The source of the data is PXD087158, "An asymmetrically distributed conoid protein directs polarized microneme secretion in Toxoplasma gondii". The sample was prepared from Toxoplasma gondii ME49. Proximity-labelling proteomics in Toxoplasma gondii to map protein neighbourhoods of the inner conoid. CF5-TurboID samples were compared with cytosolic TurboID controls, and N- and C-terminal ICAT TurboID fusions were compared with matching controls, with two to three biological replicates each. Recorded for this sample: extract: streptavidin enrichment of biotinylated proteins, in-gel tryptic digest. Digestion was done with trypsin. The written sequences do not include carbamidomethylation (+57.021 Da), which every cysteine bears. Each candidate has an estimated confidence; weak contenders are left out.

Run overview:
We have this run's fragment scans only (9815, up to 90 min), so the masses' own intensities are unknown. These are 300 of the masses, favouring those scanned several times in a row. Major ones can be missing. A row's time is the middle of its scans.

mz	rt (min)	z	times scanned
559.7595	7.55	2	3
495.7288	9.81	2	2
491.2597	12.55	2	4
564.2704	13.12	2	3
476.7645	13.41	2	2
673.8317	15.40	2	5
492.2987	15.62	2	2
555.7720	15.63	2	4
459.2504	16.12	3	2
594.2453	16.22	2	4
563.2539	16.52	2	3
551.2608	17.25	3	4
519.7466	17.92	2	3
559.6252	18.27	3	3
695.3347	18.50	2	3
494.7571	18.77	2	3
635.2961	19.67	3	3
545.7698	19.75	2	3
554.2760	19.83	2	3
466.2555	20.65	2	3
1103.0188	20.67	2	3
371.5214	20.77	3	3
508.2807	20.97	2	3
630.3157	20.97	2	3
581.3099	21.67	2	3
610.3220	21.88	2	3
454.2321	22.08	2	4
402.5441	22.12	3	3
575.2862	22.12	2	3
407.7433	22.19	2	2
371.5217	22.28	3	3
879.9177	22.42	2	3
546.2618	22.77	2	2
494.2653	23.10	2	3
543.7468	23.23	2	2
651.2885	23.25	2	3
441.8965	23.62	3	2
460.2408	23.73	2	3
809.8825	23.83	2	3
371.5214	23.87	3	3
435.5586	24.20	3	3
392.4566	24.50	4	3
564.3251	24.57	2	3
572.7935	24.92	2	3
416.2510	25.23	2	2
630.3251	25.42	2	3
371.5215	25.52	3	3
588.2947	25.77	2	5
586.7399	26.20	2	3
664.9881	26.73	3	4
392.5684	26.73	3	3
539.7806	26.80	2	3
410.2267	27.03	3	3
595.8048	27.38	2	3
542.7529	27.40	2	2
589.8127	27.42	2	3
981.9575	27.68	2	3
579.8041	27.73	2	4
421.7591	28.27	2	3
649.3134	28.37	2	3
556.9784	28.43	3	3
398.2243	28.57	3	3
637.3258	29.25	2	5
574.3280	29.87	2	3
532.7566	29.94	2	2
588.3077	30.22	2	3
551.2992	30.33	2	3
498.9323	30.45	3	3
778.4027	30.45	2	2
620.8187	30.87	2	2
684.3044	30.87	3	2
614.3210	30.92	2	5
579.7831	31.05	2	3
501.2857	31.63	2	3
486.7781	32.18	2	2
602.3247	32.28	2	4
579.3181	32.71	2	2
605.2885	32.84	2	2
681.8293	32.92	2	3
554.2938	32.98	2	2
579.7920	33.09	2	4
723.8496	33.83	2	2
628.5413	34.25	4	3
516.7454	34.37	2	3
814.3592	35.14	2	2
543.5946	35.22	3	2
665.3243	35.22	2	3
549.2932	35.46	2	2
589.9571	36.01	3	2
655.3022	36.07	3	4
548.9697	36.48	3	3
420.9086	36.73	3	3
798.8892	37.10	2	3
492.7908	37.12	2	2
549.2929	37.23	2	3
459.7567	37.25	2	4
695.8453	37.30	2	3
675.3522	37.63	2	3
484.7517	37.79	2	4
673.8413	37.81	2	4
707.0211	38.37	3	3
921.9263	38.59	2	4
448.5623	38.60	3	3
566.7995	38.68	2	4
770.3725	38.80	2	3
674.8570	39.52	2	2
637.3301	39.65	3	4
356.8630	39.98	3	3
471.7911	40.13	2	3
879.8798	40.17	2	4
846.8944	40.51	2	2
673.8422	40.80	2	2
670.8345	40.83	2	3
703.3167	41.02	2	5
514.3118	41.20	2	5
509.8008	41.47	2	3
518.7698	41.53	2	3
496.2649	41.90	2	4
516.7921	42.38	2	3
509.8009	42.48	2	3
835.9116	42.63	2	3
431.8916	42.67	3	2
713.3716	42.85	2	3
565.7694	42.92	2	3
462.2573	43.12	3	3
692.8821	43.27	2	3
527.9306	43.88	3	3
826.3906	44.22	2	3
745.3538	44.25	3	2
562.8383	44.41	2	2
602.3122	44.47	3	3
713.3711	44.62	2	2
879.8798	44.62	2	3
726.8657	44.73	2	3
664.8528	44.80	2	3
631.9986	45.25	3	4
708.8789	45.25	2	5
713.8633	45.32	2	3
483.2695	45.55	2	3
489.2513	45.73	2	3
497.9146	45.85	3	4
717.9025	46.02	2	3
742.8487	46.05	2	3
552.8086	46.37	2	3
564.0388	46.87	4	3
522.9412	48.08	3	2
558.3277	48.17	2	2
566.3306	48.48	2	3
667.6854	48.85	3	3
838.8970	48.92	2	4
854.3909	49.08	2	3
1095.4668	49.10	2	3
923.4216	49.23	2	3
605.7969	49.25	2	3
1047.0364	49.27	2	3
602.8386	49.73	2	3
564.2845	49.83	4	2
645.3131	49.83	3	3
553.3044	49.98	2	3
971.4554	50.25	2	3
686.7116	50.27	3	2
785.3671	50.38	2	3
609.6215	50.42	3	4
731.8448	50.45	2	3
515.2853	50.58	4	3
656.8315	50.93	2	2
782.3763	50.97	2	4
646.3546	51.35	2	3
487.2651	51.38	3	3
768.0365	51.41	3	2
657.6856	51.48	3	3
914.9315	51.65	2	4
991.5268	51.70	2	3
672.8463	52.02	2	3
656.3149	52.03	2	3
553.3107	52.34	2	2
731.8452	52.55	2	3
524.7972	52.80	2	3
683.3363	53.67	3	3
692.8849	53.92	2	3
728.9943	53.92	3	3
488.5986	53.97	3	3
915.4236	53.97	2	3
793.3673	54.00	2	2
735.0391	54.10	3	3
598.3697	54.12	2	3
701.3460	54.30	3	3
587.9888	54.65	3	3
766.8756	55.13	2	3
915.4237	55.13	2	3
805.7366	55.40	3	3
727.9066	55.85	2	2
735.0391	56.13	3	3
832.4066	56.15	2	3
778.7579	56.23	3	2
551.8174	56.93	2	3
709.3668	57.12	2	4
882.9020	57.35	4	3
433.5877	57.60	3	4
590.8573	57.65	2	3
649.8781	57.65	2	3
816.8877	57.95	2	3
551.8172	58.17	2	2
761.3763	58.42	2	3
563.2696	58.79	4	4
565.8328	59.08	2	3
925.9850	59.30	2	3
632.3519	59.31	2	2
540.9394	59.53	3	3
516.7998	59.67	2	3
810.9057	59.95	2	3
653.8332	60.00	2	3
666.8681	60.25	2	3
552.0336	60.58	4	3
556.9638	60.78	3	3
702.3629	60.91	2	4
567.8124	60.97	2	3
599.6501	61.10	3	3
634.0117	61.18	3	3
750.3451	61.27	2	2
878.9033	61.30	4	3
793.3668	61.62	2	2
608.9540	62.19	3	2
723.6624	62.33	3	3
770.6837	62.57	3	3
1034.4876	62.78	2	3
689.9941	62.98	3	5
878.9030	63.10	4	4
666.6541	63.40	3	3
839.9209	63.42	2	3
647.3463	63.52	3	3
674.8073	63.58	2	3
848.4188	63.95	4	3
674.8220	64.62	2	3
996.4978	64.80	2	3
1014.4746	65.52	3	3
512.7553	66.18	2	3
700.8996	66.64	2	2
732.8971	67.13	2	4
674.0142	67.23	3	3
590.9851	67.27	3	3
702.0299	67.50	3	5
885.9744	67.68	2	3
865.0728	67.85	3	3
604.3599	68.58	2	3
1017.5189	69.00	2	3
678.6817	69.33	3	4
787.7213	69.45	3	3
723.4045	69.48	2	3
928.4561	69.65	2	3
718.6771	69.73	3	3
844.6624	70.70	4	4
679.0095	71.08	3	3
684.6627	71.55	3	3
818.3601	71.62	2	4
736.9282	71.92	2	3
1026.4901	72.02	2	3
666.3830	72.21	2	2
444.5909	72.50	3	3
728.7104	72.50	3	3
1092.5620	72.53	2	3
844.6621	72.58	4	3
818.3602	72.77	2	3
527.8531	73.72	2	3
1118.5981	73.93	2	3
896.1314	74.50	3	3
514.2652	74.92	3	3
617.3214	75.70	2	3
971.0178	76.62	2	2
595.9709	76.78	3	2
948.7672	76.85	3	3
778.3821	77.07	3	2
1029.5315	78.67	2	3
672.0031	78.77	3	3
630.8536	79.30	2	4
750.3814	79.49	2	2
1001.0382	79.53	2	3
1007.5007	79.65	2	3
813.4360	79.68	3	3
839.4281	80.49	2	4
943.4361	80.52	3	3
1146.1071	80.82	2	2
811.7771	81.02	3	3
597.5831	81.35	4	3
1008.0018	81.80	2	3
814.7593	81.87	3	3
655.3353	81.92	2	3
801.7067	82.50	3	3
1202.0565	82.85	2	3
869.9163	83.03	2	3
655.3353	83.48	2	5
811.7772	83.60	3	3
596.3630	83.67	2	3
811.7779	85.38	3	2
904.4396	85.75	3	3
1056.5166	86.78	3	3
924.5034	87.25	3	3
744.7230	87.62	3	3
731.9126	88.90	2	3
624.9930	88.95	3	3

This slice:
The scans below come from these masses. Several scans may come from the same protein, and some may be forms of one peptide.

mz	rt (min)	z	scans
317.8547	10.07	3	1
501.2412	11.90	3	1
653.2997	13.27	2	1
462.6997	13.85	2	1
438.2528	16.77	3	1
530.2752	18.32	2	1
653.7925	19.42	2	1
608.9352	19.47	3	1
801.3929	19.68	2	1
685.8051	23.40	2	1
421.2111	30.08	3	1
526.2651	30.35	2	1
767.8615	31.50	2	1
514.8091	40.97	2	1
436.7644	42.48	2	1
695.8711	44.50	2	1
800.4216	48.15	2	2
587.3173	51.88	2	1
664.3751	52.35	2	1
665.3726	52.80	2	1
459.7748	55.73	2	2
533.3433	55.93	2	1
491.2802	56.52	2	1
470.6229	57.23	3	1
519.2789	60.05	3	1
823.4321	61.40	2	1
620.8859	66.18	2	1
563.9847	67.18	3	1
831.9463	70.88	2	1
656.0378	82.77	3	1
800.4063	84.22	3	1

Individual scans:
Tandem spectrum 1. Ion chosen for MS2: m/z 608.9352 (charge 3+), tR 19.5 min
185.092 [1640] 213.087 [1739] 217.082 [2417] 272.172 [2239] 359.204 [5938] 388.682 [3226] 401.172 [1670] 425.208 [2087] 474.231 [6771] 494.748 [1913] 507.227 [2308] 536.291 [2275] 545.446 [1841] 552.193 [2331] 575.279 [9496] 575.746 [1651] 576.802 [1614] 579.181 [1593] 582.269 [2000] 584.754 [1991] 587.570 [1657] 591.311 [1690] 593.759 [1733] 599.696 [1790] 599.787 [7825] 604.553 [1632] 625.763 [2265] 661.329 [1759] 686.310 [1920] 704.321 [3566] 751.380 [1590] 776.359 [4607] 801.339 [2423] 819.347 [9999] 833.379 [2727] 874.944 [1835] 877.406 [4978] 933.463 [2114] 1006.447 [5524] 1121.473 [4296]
Fragment assignments: 272.172 (y2+ +PR) | 359.204 (y3+ +S) | 474.231 (y4+ +D) | 575.279 (y5+ +T) | 704.321 (y6+ +E) | 819.347 (y7+ +D) | 661.329 (b5+) | 776.359 (b6+ +D) | 388.682 (b6++) | 877.406 (b7+ +T) | 1006.447 (b8+ +E) | 1121.473 (b9+ +D) | 625.763 (b10++ +E) | 686.310 (y6-H2O+) | 801.339 (y7-H2O+) | 401.172 (y7-H2O++) | 185.092 (internal-SP) | 217.082 (internal-DT)
Peptide call: VFREEDTEDETDSPR
Assignment confidence: near certain

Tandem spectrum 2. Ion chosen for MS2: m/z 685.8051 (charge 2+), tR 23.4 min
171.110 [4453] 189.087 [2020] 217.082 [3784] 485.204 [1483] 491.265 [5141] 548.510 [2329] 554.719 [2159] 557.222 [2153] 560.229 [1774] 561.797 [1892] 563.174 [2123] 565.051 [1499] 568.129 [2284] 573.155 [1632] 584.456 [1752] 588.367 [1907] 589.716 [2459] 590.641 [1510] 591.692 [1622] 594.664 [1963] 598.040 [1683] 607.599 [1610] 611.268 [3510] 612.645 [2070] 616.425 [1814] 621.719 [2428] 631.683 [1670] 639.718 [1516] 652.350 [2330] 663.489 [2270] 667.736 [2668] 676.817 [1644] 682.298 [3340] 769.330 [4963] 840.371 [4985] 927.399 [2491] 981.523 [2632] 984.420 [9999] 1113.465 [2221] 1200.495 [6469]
Fragment assignments: 682.298 (y5+) | 769.330 (y6+ +S) | 840.371 (y7+ +A) | 927.399 (y8+ +S) | 984.420 (y9+ +G) | 1113.465 (y10+ +E) | 1200.495 (y11+ +S)
Peptide call: AVSEGSASACFER
Assignment confidence: near certain

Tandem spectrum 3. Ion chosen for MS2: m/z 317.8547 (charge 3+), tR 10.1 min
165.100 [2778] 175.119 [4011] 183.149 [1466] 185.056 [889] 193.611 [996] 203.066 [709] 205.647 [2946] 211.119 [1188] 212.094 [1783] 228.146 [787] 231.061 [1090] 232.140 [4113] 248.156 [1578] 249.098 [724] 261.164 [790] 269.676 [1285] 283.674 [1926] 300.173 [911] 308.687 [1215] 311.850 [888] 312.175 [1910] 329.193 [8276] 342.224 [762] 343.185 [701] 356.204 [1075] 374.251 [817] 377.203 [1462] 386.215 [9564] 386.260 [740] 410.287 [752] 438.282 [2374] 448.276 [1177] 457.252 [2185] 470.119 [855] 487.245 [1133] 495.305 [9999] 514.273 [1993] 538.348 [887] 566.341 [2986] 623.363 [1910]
Fragment assignments: 175.119 (y1+ +R) | 232.140 (y2+ +G) | 329.193 (y3+ +P) | 165.100 (y3++) | 386.215 (y4+ +G) | 193.611 (y4++) | 457.252 (y5+ +A) | 514.273 (y6+ +G) | 228.146 (b2+ +AR) | 438.282 (b4+ +PI) | 495.305 (b5+ +G) | 248.156 (b5++) | 566.341 (b6+ +A) | 283.674 (b6++) | 623.363 (b7+ +G) | 211.119 (b2-NH3+) | 410.287 (a4+) | 538.348 (a6+) | 311.850 (prec-H2O+++) | 312.175 (prec-NH3+++)
Peptide call: ARPIGAGPGR
Assignment confidence: near certain

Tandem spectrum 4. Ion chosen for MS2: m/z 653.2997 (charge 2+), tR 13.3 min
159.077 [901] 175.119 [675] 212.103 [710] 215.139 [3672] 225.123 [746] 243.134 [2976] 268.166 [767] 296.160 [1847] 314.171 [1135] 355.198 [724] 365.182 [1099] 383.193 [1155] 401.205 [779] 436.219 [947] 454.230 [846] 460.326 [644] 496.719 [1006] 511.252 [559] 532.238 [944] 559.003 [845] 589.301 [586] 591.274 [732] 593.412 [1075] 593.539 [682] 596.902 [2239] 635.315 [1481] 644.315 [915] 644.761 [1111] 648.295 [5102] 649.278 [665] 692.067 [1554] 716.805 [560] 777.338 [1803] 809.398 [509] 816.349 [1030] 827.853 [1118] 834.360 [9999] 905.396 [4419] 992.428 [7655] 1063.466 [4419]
Fragment assignments: 175.119 (y1+ +R) | 591.274 (y5+) | 648.295 (y6+ +G) | 777.338 (y7+ +E) | 834.360 (y8+ +G) | 905.396 (y9+ +A) | 992.428 (y10+ +S) | 496.719 (y10++) | 1063.466 (y11+ +A) | 532.238 (y11++) | 243.134 (b2+ +EL) | 314.171 (b3+ +A) | 401.205 (b4+ +S) | 816.349 (y8-H2O+) | 225.123 (b2-H2O+) | 296.160 (b3-H2O+) | 383.193 (b4-H2O+) | 454.230 (b5-H2O+) | 511.252 (b6-H2O+) | 215.139 (a2+) | 159.077 (internal-AS)
Peptide call: ELASAGEGGETER
Assignment confidence: near certain

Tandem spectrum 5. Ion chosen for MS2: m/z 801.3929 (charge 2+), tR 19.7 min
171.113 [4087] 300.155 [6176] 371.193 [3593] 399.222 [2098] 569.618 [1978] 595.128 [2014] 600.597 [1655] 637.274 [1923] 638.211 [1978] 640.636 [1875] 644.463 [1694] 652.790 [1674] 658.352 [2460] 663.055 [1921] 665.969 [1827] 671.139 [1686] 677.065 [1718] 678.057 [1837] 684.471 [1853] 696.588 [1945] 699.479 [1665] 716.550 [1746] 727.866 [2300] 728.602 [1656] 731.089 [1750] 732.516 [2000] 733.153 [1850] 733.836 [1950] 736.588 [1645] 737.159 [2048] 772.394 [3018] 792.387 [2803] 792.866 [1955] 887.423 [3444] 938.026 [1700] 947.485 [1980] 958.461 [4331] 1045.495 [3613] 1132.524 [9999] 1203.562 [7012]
Fragment assignments: 658.352 (y7+) | 772.394 (y8+ +N) | 887.423 (y9+ +D) | 958.461 (y10+ +A) | 1045.495 (y11+ +S) | 1132.524 (y12+ +S) | 1203.562 (y13+ +A) | 171.113 (b2+ +AV) | 300.155 (b3+ +E) | 399.222 (b4+ +V) | 792.387 (prec-H2O++)
Peptide call: AVEVASSADNPSANAAK
Assignment confidence: near certain

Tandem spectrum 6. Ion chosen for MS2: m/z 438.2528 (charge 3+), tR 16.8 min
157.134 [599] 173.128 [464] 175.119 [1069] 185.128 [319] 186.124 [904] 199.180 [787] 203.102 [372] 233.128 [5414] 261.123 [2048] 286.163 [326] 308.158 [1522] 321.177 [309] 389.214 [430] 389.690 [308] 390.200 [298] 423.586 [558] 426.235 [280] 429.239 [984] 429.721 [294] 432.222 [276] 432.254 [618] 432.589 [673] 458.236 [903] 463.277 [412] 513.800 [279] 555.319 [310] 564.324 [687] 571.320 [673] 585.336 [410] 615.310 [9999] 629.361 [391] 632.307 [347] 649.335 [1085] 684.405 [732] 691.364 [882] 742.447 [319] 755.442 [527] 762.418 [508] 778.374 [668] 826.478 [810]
Fragment assignments: 175.119 (y1+ +R) | 186.124 (y3++ +VP) | 286.163 (y5++ +AE) | 684.405 (y6+ +I) | 463.277 (y9++ +AIG)
Peptide call: MLAAAIGIAEVPR picked at isotope +1
Assignment confidence: likely

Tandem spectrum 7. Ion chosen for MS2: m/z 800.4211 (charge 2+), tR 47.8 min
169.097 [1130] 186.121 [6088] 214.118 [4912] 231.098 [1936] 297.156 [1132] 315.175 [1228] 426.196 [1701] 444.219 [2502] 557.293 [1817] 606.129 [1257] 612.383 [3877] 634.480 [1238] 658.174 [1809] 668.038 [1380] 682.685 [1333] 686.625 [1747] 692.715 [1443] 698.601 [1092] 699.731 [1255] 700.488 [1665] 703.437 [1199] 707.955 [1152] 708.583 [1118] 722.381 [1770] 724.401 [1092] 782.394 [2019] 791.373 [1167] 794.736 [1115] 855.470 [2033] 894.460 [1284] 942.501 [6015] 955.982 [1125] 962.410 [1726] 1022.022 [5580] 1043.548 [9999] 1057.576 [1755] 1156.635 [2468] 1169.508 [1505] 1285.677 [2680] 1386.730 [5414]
Fragment assignments: 612.383 (y5+) | 855.470 (y7+ +NE) | 942.501 (y8+ +S) | 1043.548 (y9+ +T) | 1156.635 (y10+ +I) | 1285.677 (y11+ +E) | 1386.730 (y12+ +T) | 214.118 (b2+ +NV) | 557.293 (b5+ +TEI) | 724.401 (y6-NH3+) | 297.156 (b3-H2O+) | 426.196 (b4-H2O+) | 186.121 (a2+) | 231.098 (internal-TE)
Peptide call: NVTEITSNEPNLLR
Assignment confidence: near certain

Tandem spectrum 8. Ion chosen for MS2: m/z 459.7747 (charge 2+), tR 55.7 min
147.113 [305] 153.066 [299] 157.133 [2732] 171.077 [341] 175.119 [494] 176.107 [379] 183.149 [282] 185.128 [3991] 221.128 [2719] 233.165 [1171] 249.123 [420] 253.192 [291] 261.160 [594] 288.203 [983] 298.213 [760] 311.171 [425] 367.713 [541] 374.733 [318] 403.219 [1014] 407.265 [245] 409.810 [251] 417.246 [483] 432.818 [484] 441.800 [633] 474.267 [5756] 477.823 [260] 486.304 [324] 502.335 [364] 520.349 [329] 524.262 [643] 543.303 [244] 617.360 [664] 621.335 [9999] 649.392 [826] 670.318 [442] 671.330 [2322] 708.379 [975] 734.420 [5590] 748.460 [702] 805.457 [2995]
Fragment assignments: 175.119 (y1+ +R) | 288.203 (y2+ +L) | 417.246 (y3+ +E) | 474.267 (y4+ +G) | 621.335 (y5+ +F) | 311.171 (y5++) | 734.420 (y6+ +I) | 367.713 (y6++) | 805.457 (y7+ +A) | 185.128 (b2+ +LA) | 298.213 (b3+ +I) | 157.133 (a2+) | 233.165 (internal-IF-CO) | 261.160 (internal-IF)
Peptide call: LAIFGELR
Assignment confidence: near certain

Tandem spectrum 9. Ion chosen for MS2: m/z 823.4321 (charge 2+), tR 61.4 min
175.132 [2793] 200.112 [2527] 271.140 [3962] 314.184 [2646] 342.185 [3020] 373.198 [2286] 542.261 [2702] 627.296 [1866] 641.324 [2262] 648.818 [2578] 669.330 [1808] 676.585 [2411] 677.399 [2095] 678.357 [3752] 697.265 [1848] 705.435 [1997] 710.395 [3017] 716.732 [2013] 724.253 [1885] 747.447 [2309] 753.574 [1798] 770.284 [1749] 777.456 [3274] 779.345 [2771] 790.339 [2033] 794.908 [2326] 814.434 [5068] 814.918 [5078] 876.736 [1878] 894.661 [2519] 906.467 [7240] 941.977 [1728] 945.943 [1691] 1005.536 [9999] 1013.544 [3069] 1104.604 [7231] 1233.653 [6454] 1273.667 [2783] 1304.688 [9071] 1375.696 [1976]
Fragment assignments: 678.357 (y5+) | 906.467 (y7+ +EV) | 1005.536 (y8+ +V) | 1104.604 (y9+ +V) | 1233.653 (y10+ +E) | 1304.688 (y11+ +A) | 271.140 (b4+) | 542.261 (b7+ +AAE) | 641.324 (b8+ +V) | 814.434 (prec-H2O++) | 814.918 (prec-NH3++)
Peptide call: GAAAAAEVVEVQEFVR
Assignment confidence: near certain

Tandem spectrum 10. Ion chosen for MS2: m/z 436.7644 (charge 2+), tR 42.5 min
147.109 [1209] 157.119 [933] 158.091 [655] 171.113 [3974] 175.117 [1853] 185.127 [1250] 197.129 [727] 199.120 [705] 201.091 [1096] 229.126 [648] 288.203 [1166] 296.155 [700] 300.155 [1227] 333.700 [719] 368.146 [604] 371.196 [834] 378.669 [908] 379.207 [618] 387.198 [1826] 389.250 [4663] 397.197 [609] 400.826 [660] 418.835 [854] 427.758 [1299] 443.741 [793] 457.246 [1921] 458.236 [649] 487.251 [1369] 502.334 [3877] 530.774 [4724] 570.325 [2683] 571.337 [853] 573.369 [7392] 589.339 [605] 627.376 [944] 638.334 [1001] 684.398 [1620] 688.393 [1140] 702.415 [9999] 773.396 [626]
Fragment assignments: 175.117 (y1+ +R) | 288.203 (y2+ +L) | 389.250 (y3+ +T) | 502.334 (y4+ +L) | 573.369 (y5+ +A) | 702.415 (y6+ +E) | 171.113 (b2+ +GL) | 300.155 (b3+ +E) | 371.196 (b4+ +A) | 158.091 (y1-NH3+) | 684.398 (y6-H2O+) | 427.758 (prec-H2O++) | 185.127 (internal-AL)
Peptide call: GLEALTLR
Assignment confidence: near certain

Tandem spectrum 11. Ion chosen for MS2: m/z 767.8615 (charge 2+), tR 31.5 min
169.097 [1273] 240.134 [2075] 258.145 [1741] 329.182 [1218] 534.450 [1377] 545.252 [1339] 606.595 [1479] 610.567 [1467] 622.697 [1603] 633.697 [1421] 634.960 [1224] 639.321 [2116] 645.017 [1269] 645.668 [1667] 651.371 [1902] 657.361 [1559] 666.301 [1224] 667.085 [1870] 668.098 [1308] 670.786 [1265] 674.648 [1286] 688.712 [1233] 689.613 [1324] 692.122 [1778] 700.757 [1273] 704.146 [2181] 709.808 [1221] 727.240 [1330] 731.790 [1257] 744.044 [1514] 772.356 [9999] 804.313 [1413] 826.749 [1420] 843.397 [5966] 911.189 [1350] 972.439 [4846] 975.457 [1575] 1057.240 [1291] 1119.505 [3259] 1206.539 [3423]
Fragment assignments: 772.356 (y8+) | 843.397 (y9+ +A) | 972.439 (y10+ +E) | 1119.505 (y11+ +F) | 1206.539 (y12+ +S) | 258.145 (b3+ +VSA) | 329.182 (b4+ +A) | 666.301 (y14-NH3++) | 709.808 (y15-NH3++) | 169.097 (b2-H2O+) | 240.134 (b3-H2O+)
Peptide call: VSAASFEAPEGGGEAR
Assignment confidence: very likely

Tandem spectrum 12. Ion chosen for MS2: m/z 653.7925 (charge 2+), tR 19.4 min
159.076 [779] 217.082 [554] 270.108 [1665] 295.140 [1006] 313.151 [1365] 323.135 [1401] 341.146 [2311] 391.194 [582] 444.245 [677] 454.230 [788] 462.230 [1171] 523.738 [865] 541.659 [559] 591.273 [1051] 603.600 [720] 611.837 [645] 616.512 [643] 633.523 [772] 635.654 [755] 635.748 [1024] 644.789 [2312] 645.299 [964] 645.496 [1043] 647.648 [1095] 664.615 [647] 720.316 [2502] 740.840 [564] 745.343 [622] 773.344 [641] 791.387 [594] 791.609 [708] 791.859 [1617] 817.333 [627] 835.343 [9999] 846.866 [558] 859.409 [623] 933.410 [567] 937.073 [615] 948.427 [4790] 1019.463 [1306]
Fragment assignments: 391.194 (y3+ +SER) | 462.230 (y4+ +A) | 591.273 (y5+ +E) | 720.316 (y6+ +E) | 835.343 (y7+ +D) | 948.427 (y8+ +L) | 1019.463 (y9+ +A) | 817.333 (y7-H2O+) | 270.108 (b3-H2O+) | 341.146 (b4-H2O+) | 454.230 (b5-H2O+) | 159.076 (a2+) | 644.789 (prec-H2O++) | 217.082 (internal-SE)
Peptide call: EGTALDEEASER
Assignment confidence: near certain

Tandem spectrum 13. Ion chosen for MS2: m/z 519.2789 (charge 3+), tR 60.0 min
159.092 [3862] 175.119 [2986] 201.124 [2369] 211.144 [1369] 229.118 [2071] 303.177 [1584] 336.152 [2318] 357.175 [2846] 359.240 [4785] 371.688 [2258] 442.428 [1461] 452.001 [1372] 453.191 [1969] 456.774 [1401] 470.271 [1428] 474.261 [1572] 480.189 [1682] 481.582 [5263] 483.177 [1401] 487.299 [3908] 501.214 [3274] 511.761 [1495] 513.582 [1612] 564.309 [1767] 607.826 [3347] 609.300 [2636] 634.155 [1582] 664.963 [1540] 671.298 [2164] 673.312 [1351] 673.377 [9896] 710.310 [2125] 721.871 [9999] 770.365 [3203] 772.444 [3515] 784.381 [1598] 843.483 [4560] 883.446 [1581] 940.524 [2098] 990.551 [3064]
Fragment assignments: 175.119 (y1+ +R) | 359.240 (y3+ +AL) | 487.299 (y4+ +Q) | 673.377 (y5+ +W) | 772.444 (y6+ +V) | 843.483 (y7+ +A) | 990.551 (y8+ +F) | 564.309 (y9++ +H) | 607.826 (y10++ +S) | 721.871 (y12++ +PM) | 481.582 (y12+++) | 211.144 (b2+ +IP) | 357.175 (b6++) | 784.381 (b7+ +A) | 883.446 (b8+ +V) | 470.271 (y4-NH3+) | 453.191 (internal-PMSH) | 671.298 (internal-PMSHFA) | 159.092 (immonium W)
Peptide call: IPMSHFAVWQALR
Assignment confidence: near certain

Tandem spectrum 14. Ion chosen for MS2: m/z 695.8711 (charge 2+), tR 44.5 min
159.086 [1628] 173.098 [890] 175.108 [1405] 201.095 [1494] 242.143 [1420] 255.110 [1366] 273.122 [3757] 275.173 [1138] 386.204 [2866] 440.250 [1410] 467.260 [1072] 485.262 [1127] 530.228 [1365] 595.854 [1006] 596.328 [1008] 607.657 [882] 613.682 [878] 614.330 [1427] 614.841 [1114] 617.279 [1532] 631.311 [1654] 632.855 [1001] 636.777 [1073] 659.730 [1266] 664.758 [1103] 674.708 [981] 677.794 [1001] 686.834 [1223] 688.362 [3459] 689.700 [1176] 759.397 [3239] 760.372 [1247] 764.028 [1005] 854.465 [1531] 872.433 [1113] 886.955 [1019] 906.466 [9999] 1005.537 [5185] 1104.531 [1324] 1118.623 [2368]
Fragment assignments: 275.173 (y2+ +QK) | 688.362 (y6+) | 759.397 (y7+ +A) | 906.466 (y8+ +F) | 1005.537 (y9+ +V) | 1118.623 (y10+ +L) | 273.122 (b3+ +GSQ) | 386.204 (b4+ +L) | 614.841 (y11-H2O++) | 255.110 (b3-H2O+) | 467.260 (b5-H2O+) | 614.330 (b6-H2O+)
Peptide call: GSQLVFAANDLQK
Assignment confidence: near certain

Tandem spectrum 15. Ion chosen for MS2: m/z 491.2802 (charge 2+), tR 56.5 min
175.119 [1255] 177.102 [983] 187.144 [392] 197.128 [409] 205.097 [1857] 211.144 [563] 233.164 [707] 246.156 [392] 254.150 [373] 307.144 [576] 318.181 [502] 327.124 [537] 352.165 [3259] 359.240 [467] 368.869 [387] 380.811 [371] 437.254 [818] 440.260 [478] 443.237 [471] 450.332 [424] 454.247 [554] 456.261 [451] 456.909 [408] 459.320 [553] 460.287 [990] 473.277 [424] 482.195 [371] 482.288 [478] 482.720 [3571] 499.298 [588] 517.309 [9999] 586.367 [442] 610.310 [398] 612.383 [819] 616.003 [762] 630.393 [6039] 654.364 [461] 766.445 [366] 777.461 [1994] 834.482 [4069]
Fragment assignments: 175.119 (y1+ +R) | 246.156 (y2+ +A) | 359.240 (y3+ +I) | 460.287 (y4+ +T) | 517.309 (y5+ +G) | 630.393 (y6+ +L) | 777.461 (y7+ +F) | 834.482 (y8+ +G) | 205.097 (b2+ +FG) | 352.165 (b3+ +F) | 499.298 (y5-H2O+) | 612.383 (y6-H2O+) | 177.102 (a2+) | 318.181 (internal-GFL)
Peptide call: FGFLGTIAR
Assignment confidence: near certain

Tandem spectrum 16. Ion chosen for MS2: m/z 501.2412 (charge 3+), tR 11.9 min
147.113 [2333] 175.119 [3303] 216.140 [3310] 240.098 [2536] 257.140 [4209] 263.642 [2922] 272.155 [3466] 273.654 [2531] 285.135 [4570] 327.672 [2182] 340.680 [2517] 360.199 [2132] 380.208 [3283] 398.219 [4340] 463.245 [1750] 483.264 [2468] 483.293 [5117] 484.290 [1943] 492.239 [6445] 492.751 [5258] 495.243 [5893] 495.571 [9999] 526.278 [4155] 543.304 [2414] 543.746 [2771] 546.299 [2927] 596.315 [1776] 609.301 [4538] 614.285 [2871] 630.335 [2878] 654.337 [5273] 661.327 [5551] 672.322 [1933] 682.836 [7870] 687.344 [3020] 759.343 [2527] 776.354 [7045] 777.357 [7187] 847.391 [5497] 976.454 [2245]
Fragment assignments: 147.113 (y1+ +K) | 216.140 (y3++ +RQ) | 546.299 (y4+ +D) | 273.654 (y4++) | 661.327 (y5+ +D) | 776.354 (y6+ +D) | 847.391 (y7+ +A) | 285.135 (b2+ +HF) | 398.219 (b3+ +L) | 526.278 (b4+ +Q) | 263.642 (b4++) | 654.337 (b5+ +Q) | 327.672 (b5++) | 543.746 (y9-NH3++) | 380.208 (b3-H2O+) | 257.140 (a2+) | 777.357 (y6+ iso1)
Peptide call: HFLQQADDDRQK picked at isotope +1
Assignment confidence: toss-up
Other possibilities: HFLQQ[+0.9840]ADDDRQK - toss-up

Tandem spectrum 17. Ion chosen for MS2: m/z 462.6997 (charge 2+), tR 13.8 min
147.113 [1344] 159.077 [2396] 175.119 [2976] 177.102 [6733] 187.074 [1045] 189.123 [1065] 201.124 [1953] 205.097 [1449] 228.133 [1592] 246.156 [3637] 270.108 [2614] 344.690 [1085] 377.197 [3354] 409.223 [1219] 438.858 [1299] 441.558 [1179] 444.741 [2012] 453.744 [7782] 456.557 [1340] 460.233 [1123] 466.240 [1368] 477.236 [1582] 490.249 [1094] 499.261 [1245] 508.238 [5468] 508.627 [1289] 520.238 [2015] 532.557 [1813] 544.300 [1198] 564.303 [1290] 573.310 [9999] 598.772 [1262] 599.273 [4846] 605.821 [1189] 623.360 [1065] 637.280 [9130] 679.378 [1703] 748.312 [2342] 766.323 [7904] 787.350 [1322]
Fragment assignments: 175.119 (y1+ +R) | 246.156 (y2+ +A) | 377.197 (y3+ +M) | 508.238 (y4+ +M) | 637.280 (y5+ +E) | 766.323 (y6+ +E) | 159.077 (b2+ +GT) | 748.312 (y6-H2O+) | 270.108 (b3-H2O+)
Peptide call: GTEEMMAR
Assignment confidence: near certain

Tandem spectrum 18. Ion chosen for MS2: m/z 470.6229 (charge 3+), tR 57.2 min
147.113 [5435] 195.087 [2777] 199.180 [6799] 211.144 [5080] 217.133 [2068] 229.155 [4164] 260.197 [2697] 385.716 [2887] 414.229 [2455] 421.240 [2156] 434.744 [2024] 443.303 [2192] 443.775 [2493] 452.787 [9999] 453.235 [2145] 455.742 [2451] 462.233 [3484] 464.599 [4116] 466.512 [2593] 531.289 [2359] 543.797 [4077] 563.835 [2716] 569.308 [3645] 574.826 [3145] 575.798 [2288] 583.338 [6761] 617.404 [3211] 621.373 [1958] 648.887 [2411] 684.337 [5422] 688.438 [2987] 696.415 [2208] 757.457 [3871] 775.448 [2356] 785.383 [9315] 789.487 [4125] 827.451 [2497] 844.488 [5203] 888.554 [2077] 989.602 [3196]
Fragment assignments: 147.113 (y1+ +K) | 260.197 (y2+ +L) | 617.404 (y5+ +FPL) | 688.438 (y6+ +A) | 789.487 (y7+ +T) | 888.554 (y8+ +V) | 989.602 (y9+ +T) | 563.835 (y10++ +H) | 648.887 (y12++ +LG) | 621.373 (b6+) | 583.338 (y11-H2O++) | 775.448 (b8-H2O+) | 199.180 (a2+)
Peptide call: LLGHTVTAFPLLK
Assignment confidence: near certain

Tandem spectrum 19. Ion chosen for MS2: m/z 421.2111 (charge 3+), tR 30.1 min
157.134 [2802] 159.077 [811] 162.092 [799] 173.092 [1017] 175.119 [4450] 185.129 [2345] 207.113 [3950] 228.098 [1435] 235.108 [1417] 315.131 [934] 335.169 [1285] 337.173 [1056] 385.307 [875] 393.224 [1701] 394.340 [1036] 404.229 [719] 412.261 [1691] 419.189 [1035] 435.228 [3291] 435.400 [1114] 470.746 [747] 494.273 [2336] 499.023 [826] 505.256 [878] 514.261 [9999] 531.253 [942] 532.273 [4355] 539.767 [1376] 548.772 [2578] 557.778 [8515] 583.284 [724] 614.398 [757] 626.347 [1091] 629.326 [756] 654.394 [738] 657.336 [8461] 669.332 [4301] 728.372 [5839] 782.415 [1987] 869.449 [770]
Fragment assignments: 175.119 (y1+ +R) | 419.189 (y3+ +ED) | 532.273 (y4+ +L) | 669.332 (y5+ +H) | 335.169 (y5++) | 782.415 (y6+ +L) | 869.449 (y7+ +S) | 435.228 (y7++) | 470.746 (y8++ +A) | 514.261 (y9++ +S) | 557.778 (y10++ +S) | 235.108 (b2+ +FS) | 505.256 (y9-H2O++) | 548.772 (y10-H2O++) | 207.113 (a2+) | 159.077 (internal-SA)
Peptide call: FSSASLHLEDR
Assignment confidence: near certain

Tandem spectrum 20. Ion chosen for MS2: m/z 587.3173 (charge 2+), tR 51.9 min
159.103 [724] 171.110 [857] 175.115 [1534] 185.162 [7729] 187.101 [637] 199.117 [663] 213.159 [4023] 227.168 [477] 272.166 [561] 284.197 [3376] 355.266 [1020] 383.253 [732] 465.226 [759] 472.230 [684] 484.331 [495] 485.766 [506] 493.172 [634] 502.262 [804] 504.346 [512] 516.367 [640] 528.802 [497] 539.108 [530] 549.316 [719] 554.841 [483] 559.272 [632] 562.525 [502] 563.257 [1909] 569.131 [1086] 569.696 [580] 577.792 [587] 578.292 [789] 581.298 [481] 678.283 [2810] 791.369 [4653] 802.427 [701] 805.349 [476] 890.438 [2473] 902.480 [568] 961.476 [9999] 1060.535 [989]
Fragment assignments: 563.257 (y4+) | 678.283 (y5+ +D) | 791.369 (y6+ +I) | 890.438 (y7+ +V) | 961.476 (y8+ +A) | 1060.535 (y9+ +V) | 213.159 (b2+ +IV) | 284.197 (b3+ +A) | 472.230 (y8-H2O++) | 185.162 (a2+)
Peptide call: IVAVIDSWDR
Assignment confidence: near certain

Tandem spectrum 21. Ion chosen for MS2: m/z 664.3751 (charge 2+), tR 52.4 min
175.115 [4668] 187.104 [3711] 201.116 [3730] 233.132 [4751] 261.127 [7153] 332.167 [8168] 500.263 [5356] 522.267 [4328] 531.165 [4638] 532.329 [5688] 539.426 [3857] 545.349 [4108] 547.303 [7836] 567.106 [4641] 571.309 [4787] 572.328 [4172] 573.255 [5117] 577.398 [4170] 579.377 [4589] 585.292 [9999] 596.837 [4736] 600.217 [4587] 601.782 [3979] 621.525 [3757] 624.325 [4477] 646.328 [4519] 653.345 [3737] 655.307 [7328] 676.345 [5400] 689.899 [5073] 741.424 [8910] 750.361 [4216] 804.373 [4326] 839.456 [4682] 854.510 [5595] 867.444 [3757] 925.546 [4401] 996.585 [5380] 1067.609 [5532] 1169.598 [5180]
Fragment assignments: 741.424 (y7+) | 854.510 (y8+ +I) | 925.546 (y9+ +A) | 996.585 (y10+ +A) | 1067.609 (y11+ +A) | 261.127 (b2+ +M[+15.9949]L) | 332.167 (b3+ +A) | 233.132 (a2+)
Peptide call: M[+15.9949]LAAAIGIAEVPR
Assignment confidence: near certain

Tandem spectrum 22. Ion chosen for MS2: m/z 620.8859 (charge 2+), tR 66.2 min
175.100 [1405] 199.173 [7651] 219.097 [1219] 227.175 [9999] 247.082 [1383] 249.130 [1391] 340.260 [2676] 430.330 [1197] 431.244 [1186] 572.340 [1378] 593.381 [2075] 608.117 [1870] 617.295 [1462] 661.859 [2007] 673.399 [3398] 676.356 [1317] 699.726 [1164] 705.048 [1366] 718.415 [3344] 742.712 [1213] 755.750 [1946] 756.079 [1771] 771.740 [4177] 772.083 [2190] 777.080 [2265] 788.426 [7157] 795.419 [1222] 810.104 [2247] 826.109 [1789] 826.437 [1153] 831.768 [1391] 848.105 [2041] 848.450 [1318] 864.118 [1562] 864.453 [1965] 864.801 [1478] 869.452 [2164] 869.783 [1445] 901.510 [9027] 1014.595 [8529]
Fragment assignments: 673.399 (y6+) | 788.426 (y7+ +D) | 901.510 (y8+ +L) | 1014.595 (y9+ +L) | 227.175 (b2+ +IL) | 340.260 (b3+ +L)
Peptide call: ILLLDTNVALR
Assignment confidence: very likely

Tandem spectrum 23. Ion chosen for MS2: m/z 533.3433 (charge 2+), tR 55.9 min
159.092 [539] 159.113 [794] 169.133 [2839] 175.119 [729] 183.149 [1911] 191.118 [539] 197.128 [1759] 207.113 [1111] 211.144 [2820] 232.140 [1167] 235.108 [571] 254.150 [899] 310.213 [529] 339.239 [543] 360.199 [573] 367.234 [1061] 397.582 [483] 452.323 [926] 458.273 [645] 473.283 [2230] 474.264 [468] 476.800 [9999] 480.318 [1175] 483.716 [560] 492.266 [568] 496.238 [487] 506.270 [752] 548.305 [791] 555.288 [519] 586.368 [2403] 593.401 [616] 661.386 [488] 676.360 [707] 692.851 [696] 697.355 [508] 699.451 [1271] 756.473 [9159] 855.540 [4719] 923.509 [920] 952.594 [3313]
Fragment assignments: 175.119 (y1+ +R) | 232.140 (y2+ +G) | 360.199 (y3+ +Q) | 473.283 (y4+ +L) | 586.368 (y5+ +L) | 699.451 (y6+ +L) | 756.473 (y7+ +G) | 855.540 (y8+ +V) | 952.594 (y9+ +P) | 476.800 (y9++) | 211.144 (b2+ +IP) | 310.213 (b3+ +V) | 367.234 (b4+ +G) | 480.318 (b5+ +L) | 593.401 (b6+ +L) | 183.149 (a2+) | 339.239 (a4+) | 452.323 (a5+) | 169.133 (internal-PV-CO) | 197.128 (internal-PV) | 254.150 (internal-PVG)
Peptide call: IPVGLLLQGR
Assignment confidence: near certain

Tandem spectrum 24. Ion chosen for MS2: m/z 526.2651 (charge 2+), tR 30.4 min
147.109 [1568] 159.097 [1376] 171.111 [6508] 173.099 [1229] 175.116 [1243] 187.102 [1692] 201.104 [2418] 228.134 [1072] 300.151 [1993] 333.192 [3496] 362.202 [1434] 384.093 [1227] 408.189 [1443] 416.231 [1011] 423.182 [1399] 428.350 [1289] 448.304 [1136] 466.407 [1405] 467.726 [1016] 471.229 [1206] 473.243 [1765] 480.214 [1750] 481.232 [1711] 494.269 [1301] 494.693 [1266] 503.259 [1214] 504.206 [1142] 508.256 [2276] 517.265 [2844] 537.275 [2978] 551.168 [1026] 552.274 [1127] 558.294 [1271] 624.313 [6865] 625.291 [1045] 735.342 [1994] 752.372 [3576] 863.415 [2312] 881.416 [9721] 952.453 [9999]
Fragment assignments: 333.192 (y2+ +WK) | 537.275 (y4+ +GF) | 624.313 (y5+ +S) | 752.372 (y6+ +Q) | 881.416 (y7+ +E) | 952.453 (y8+ +A) | 171.111 (b2+ +VA) | 300.151 (b3+ +E) | 735.342 (y6-NH3+) | 863.415 (y7-H2O+) | 467.726 (y8-H2O++) | 517.265 (prec-H2O++)
Peptide call: VAEQSGFWK
Assignment confidence: near certain

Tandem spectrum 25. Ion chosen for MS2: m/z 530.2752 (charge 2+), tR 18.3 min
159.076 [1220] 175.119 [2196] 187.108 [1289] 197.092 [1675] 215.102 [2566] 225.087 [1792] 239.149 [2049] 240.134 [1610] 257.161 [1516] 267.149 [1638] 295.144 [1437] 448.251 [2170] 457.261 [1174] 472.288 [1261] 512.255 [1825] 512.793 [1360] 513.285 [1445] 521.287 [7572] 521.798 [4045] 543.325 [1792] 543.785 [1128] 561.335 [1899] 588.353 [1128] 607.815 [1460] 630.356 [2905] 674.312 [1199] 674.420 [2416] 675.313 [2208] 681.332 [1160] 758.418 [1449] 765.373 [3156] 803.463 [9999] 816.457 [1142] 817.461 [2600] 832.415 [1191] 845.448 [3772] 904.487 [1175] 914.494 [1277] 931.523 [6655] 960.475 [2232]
Fragment assignments: 175.119 (y1+ +R) | 472.288 (y4+ +LSP) | 543.325 (y5+ +A) | 630.356 (y6+ +S) | 758.418 (y8+ +GA) | 845.448 (y9+ +S) | 960.475 (y10+ +D) | 215.102 (b2+ +VD) | 197.092 (b2-H2O+) | 187.108 (a2+)
Peptide call: VDSGASALSPR
Assignment confidence: near certain
Probable co-eluting peptide: KQELLSVSR/2 at m/z 530.31, with 257.161 (b2+) | 448.251 (y4+) | 561.335 (y5+) | 674.420 (y6+) | 803.463 (y7+) | 931.523 (y8+)

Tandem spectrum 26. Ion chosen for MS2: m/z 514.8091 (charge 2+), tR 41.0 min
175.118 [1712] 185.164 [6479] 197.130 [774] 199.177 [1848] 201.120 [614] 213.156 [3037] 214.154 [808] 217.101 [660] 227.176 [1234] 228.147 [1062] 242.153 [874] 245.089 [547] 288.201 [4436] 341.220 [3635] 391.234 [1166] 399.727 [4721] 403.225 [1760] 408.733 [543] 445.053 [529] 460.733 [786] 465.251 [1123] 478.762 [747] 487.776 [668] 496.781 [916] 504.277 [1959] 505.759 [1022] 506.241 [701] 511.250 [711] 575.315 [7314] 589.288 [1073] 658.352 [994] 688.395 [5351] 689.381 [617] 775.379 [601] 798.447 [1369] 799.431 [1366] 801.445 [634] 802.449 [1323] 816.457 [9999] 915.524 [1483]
Fragment assignments: 175.118 (y1+ +R) | 288.201 (y2+ +L) | 403.225 (y3+ +D) | 504.277 (y4+ +T) | 575.315 (y5+ +A) | 688.395 (y6+ +L) | 816.457 (y7+ +Q) | 408.733 (y7++) | 915.524 (y8+ +V) | 213.156 (b2+ +LV) | 341.220 (b3+ +Q) | 798.447 (y7-H2O+) | 799.431 (y7-NH3+) | 399.727 (y7-H2O++) | 185.164 (a2+)
Peptide call: LVQLATDLR
Assignment confidence: near certain

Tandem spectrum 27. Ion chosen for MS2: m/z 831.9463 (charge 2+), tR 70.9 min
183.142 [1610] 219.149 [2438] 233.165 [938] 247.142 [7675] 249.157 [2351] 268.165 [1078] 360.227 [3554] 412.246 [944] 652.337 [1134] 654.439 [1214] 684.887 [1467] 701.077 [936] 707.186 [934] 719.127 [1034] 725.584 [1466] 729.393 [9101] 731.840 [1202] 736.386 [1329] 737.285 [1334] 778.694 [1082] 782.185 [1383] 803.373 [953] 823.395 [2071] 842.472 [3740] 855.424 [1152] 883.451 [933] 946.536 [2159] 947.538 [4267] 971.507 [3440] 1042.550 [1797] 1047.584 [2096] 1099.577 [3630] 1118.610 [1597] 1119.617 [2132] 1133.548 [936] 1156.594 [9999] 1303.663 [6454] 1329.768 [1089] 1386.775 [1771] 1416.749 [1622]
Fragment assignments: 729.393 (y6+) | 842.472 (y7+ +L) | 971.507 (y8+ +E) | 1042.550 (y9+ +A) | 1099.577 (y10+ +G) | 1156.594 (y11+ +G) | 1303.663 (y12+ +F) | 652.337 (y12++) | 1416.749 (y13+ +L) | 247.142 (b2+ +VF) | 360.227 (b3+ +L) | 219.149 (a2+)
Peptide call: VFLFGGAELPEQVTR
Assignment confidence: near certain

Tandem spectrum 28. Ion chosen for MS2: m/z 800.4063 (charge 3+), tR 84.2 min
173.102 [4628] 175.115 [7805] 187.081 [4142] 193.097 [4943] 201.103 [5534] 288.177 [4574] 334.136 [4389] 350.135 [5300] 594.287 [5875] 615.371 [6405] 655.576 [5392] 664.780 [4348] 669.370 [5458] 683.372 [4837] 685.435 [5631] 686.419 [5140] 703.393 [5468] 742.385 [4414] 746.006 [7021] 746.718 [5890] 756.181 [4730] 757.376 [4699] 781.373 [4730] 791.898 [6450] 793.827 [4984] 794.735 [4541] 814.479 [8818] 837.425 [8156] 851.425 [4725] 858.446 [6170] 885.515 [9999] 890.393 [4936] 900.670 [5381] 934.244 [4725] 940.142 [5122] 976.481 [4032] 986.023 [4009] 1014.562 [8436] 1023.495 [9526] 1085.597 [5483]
Fragment assignments: 685.435 (y6+) | 814.479 (y7+ +E) | 885.515 (y8+ +A) | 1014.562 (y9+ +E) | 1085.597 (y10+ +A) | 837.425 (b7+) | 1023.495 (b9+ +GE) | 794.735 (prec-NH3+++)
Peptide call: GHWTEILGEFGSAEAEANVILR
Assignment confidence: very likely

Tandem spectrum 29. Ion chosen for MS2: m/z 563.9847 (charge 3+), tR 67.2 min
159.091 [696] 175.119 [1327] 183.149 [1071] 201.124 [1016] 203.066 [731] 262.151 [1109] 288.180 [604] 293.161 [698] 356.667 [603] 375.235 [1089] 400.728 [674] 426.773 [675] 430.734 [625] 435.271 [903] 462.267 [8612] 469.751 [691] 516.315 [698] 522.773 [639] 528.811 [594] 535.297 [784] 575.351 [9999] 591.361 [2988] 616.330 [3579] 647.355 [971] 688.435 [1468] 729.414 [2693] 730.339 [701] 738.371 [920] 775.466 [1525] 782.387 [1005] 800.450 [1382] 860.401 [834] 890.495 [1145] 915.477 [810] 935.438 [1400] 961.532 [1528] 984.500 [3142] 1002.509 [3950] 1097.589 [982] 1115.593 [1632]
Fragment assignments: 175.119 (y1+ +R) | 262.151 (y2+ +S) | 375.235 (y3+ +L) | 462.267 (y4+ +S) | 575.351 (y5+ +L) | 288.180 (y5++) | 688.435 (y6+ +L) | 775.466 (y7+ +S) | 890.495 (y8+ +D) | 961.532 (y9+ +A) | 616.330 (b6+) | 729.414 (b7+ +L) | 800.450 (b8+ +A) | 400.728 (b8++) | 915.477 (b9+ +D) | 1002.509 (b10+ +S) | 1115.593 (b11+ +L) | 528.811 (y10-H2O++) | 984.500 (b10-H2O+) | 1097.589 (b11-H2O+) | 201.124 (internal-SL) | 203.066 (internal-DS)
Peptide call: KGETSLLADSLLSLSR
Assignment confidence: near certain

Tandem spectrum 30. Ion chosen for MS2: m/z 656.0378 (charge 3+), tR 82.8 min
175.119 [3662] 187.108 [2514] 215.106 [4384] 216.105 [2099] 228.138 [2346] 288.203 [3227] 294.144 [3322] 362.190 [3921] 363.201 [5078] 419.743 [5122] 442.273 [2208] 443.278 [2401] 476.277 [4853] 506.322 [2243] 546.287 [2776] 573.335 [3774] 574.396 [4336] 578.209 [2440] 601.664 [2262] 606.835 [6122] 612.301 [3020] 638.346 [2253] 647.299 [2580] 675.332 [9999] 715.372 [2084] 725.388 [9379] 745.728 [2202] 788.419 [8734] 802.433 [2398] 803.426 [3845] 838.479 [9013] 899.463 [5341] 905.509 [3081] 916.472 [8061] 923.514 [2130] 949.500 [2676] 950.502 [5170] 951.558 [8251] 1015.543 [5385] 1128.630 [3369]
Fragment assignments: 175.119 (y1+ +R) | 288.203 (y2+ +L) | 546.287 (y4+ +EE) | 675.332 (y5+ +E) | 788.419 (y6+ +I) | 916.472 (y7+ +Q) | 1015.543 (y8+ +V) | 1128.630 (y9+ +L) | 905.509 (y16++) | 612.301 (b6+) | 725.388 (b7+ +L) | 363.201 (b7++) | 838.479 (b8+ +L) | 419.743 (b8++) | 951.558 (b9+ +L) | 476.277 (b9++)
Peptide call: RAEPASLLLVQIEEELR
Assignment confidence: near certain

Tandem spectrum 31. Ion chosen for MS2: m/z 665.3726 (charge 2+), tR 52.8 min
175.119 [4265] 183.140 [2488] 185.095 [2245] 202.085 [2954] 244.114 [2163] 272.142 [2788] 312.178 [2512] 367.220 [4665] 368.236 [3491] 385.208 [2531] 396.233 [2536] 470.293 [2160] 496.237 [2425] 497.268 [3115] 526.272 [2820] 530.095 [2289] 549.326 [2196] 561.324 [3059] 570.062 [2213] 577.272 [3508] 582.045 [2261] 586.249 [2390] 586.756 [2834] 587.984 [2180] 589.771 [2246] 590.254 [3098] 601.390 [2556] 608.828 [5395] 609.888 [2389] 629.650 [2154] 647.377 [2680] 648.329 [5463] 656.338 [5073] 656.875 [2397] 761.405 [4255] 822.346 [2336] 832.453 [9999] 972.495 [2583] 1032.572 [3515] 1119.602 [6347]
Fragment assignments: 175.119 (y1+ +R) | 648.329 (y6+) | 761.405 (y7+ +L) | 832.453 (y8+ +A) | 1032.572 (y10+ +SL) | 1119.602 (y11+ +S) | 608.828 (y12++ +P) | 385.208 (b4+)
Peptide call: LPSSLALSASLDR
Assignment confidence: near certain

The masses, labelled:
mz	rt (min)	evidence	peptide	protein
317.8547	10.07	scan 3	ARPIGAGPGR	Domain K-type RNA binding proteins family protein (A0A125YQ54)
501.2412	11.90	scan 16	HFLQQADDDRQK picked at isotope +1 (uncertain)	Signal peptidase (S8EZH5)
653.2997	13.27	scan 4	ELASAGEGGETER	Signal peptidase (S8EZH5)
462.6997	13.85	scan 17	GTEEMMAR	Signal peptidase (S8EZH5)
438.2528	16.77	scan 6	MLAAAIGIAEVPR picked at isotope +1 (uncertain)	Ribosomal RNA-processing protein 44 (S8GLW0), if the peptide is right
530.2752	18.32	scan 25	VDSGASALSPR	Mitochondrial carrier superfamily protein (A0A125YHX8)
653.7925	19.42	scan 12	EGTALDEEASER	Ribosomal RNA-processing protein 44 (S8GLW0)
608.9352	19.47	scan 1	VFREEDTEDETDSPR	Central domain galactose oxidase (S8F2V7)
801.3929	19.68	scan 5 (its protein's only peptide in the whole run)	AVEVASSADNPSANAAK	Uncharacterized protein (A0A125YXP5) (rests on one peptide)
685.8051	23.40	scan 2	AVSEGSASACFER	Signal peptidase (S8EZH5)
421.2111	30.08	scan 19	FSSASLHLEDR	PH domain-containing protein (A0A125YIN7)
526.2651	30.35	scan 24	VAEQSGFWK	PH domain-containing protein (A0A125YIN7)
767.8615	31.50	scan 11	VSAASFEAPEGGGEAR	Central domain galactose oxidase (S8F2V7)
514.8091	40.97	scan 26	LVQLATDLR	PH domain-containing protein (A0A125YIN7)
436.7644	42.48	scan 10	GLEALTLR	Ribosomal RNA-processing protein 44 (S8GLW0)
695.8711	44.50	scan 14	GSQLVFAANDLQK	PH domain-containing protein (A0A125YIN7)
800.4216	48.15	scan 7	NVTEITSNEPNLLR	Serine/threonine-protein phosphatase (A0A125YWN8)
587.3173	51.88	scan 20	IVAVIDSWDR	Ribosomal RNA-processing protein 44 (S8GLW0)
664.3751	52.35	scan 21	M[+15.9949]LAAAIGIAEVPR	Ribosomal RNA-processing protein 44 (S8GLW0)
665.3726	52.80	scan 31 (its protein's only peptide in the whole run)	LPSSLALSASLDR	WD domain, G-beta repeat-containing protein (A0A125YYT5) (rests on one peptide)
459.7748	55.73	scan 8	LAIFGELR	Domain K-type RNA binding proteins family protein (A0A125YQ54)
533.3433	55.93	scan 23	IPVGLLLQGR	Serine/threonine-protein phosphatase (A0A125YWN8)
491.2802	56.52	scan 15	FGFLGTIAR	Mitochondrial carrier superfamily protein (A0A125YHX8)
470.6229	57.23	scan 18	LLGHTVTAFPLLK	Central domain galactose oxidase (S8F2V7)
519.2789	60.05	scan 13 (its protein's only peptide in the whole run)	IPMSHFAVWQALR	Ankyrin repeat-containing protein (S8F765) (rests on one peptide)
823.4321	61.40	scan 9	GAAAAAEVVEVQEFVR	Signal peptidase (S8EZH5)
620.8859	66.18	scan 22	ILLLDTNVALR	Ribosomal RNA-processing protein 44 (S8GLW0)
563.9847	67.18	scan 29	KGETSLLADSLLSLSR	PH domain-containing protein (A0A125YIN7)
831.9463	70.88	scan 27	VFLFGGAELPEQVTR	Central domain galactose oxidase (S8F2V7)
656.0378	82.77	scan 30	RAEPASLLLVQIEEELR	Signal peptidase (S8EZH5)
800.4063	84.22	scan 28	GHWTEILGEFGSAEAEANVILR	Ribosomal RNA-processing protein 44 (S8GLW0)

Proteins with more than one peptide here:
- Scans 1, 11, 18 and 27: 4 peptides of Central domain galactose oxidase (TGME49_203480, S8F2V7). These scans cover residues 321-333, 375-389, 527-542 and 1041-1055 of its 1403 residues.
- Scans 2, 4, 9, 16, 17 and 30: 6 peptides of Signal peptidase (TGME49_214090, S8EZH5). These scans cover residues 1043-1058, 1133-1140, 1194-1210, 1508-1520, 1541-1553 and 1799-1810 of its 1859 residues.
- Scans 3 and 8: 2 peptides of Domain K-type RNA binding proteins family protein (TGME49_235930, A0A125YQ54). These scans cover residues 242-249 and 436-445 of its 570 residues.
- Scans 7 and 23: 2 peptides of Serine/threonine-protein phosphatase (TGME49_311310, A0A125YWN8). These scans cover residues 64-77 and 461-470 of its 501 residues.
- Scans 10, 12, 20, 21, 22 and 28: 6 peptides of Ribosomal RNA-processing protein 44 (TGME49_261050, S8GLW0). These scans cover residues 110-120, 265-272, 541-550, 557-578, 661-672 and 1006-1018 of its 1150 residues. Scan 6 may belong here too.
- Scans 14, 19, 24, 26 and 29: 5 peptides of PH domain-containing protein (TGME49_294630, A0A125YIN7). These scans cover residues 163-178, 242-252, 256-264, 538-550 and 598-606 of its 880 residues.
- Scans 15 and 25: 2 peptides of Mitochondrial carrier superfamily protein (TGME49_242460, A0A125YHX8). These scans cover residues 138-148 and 205-213 of its 486 residues.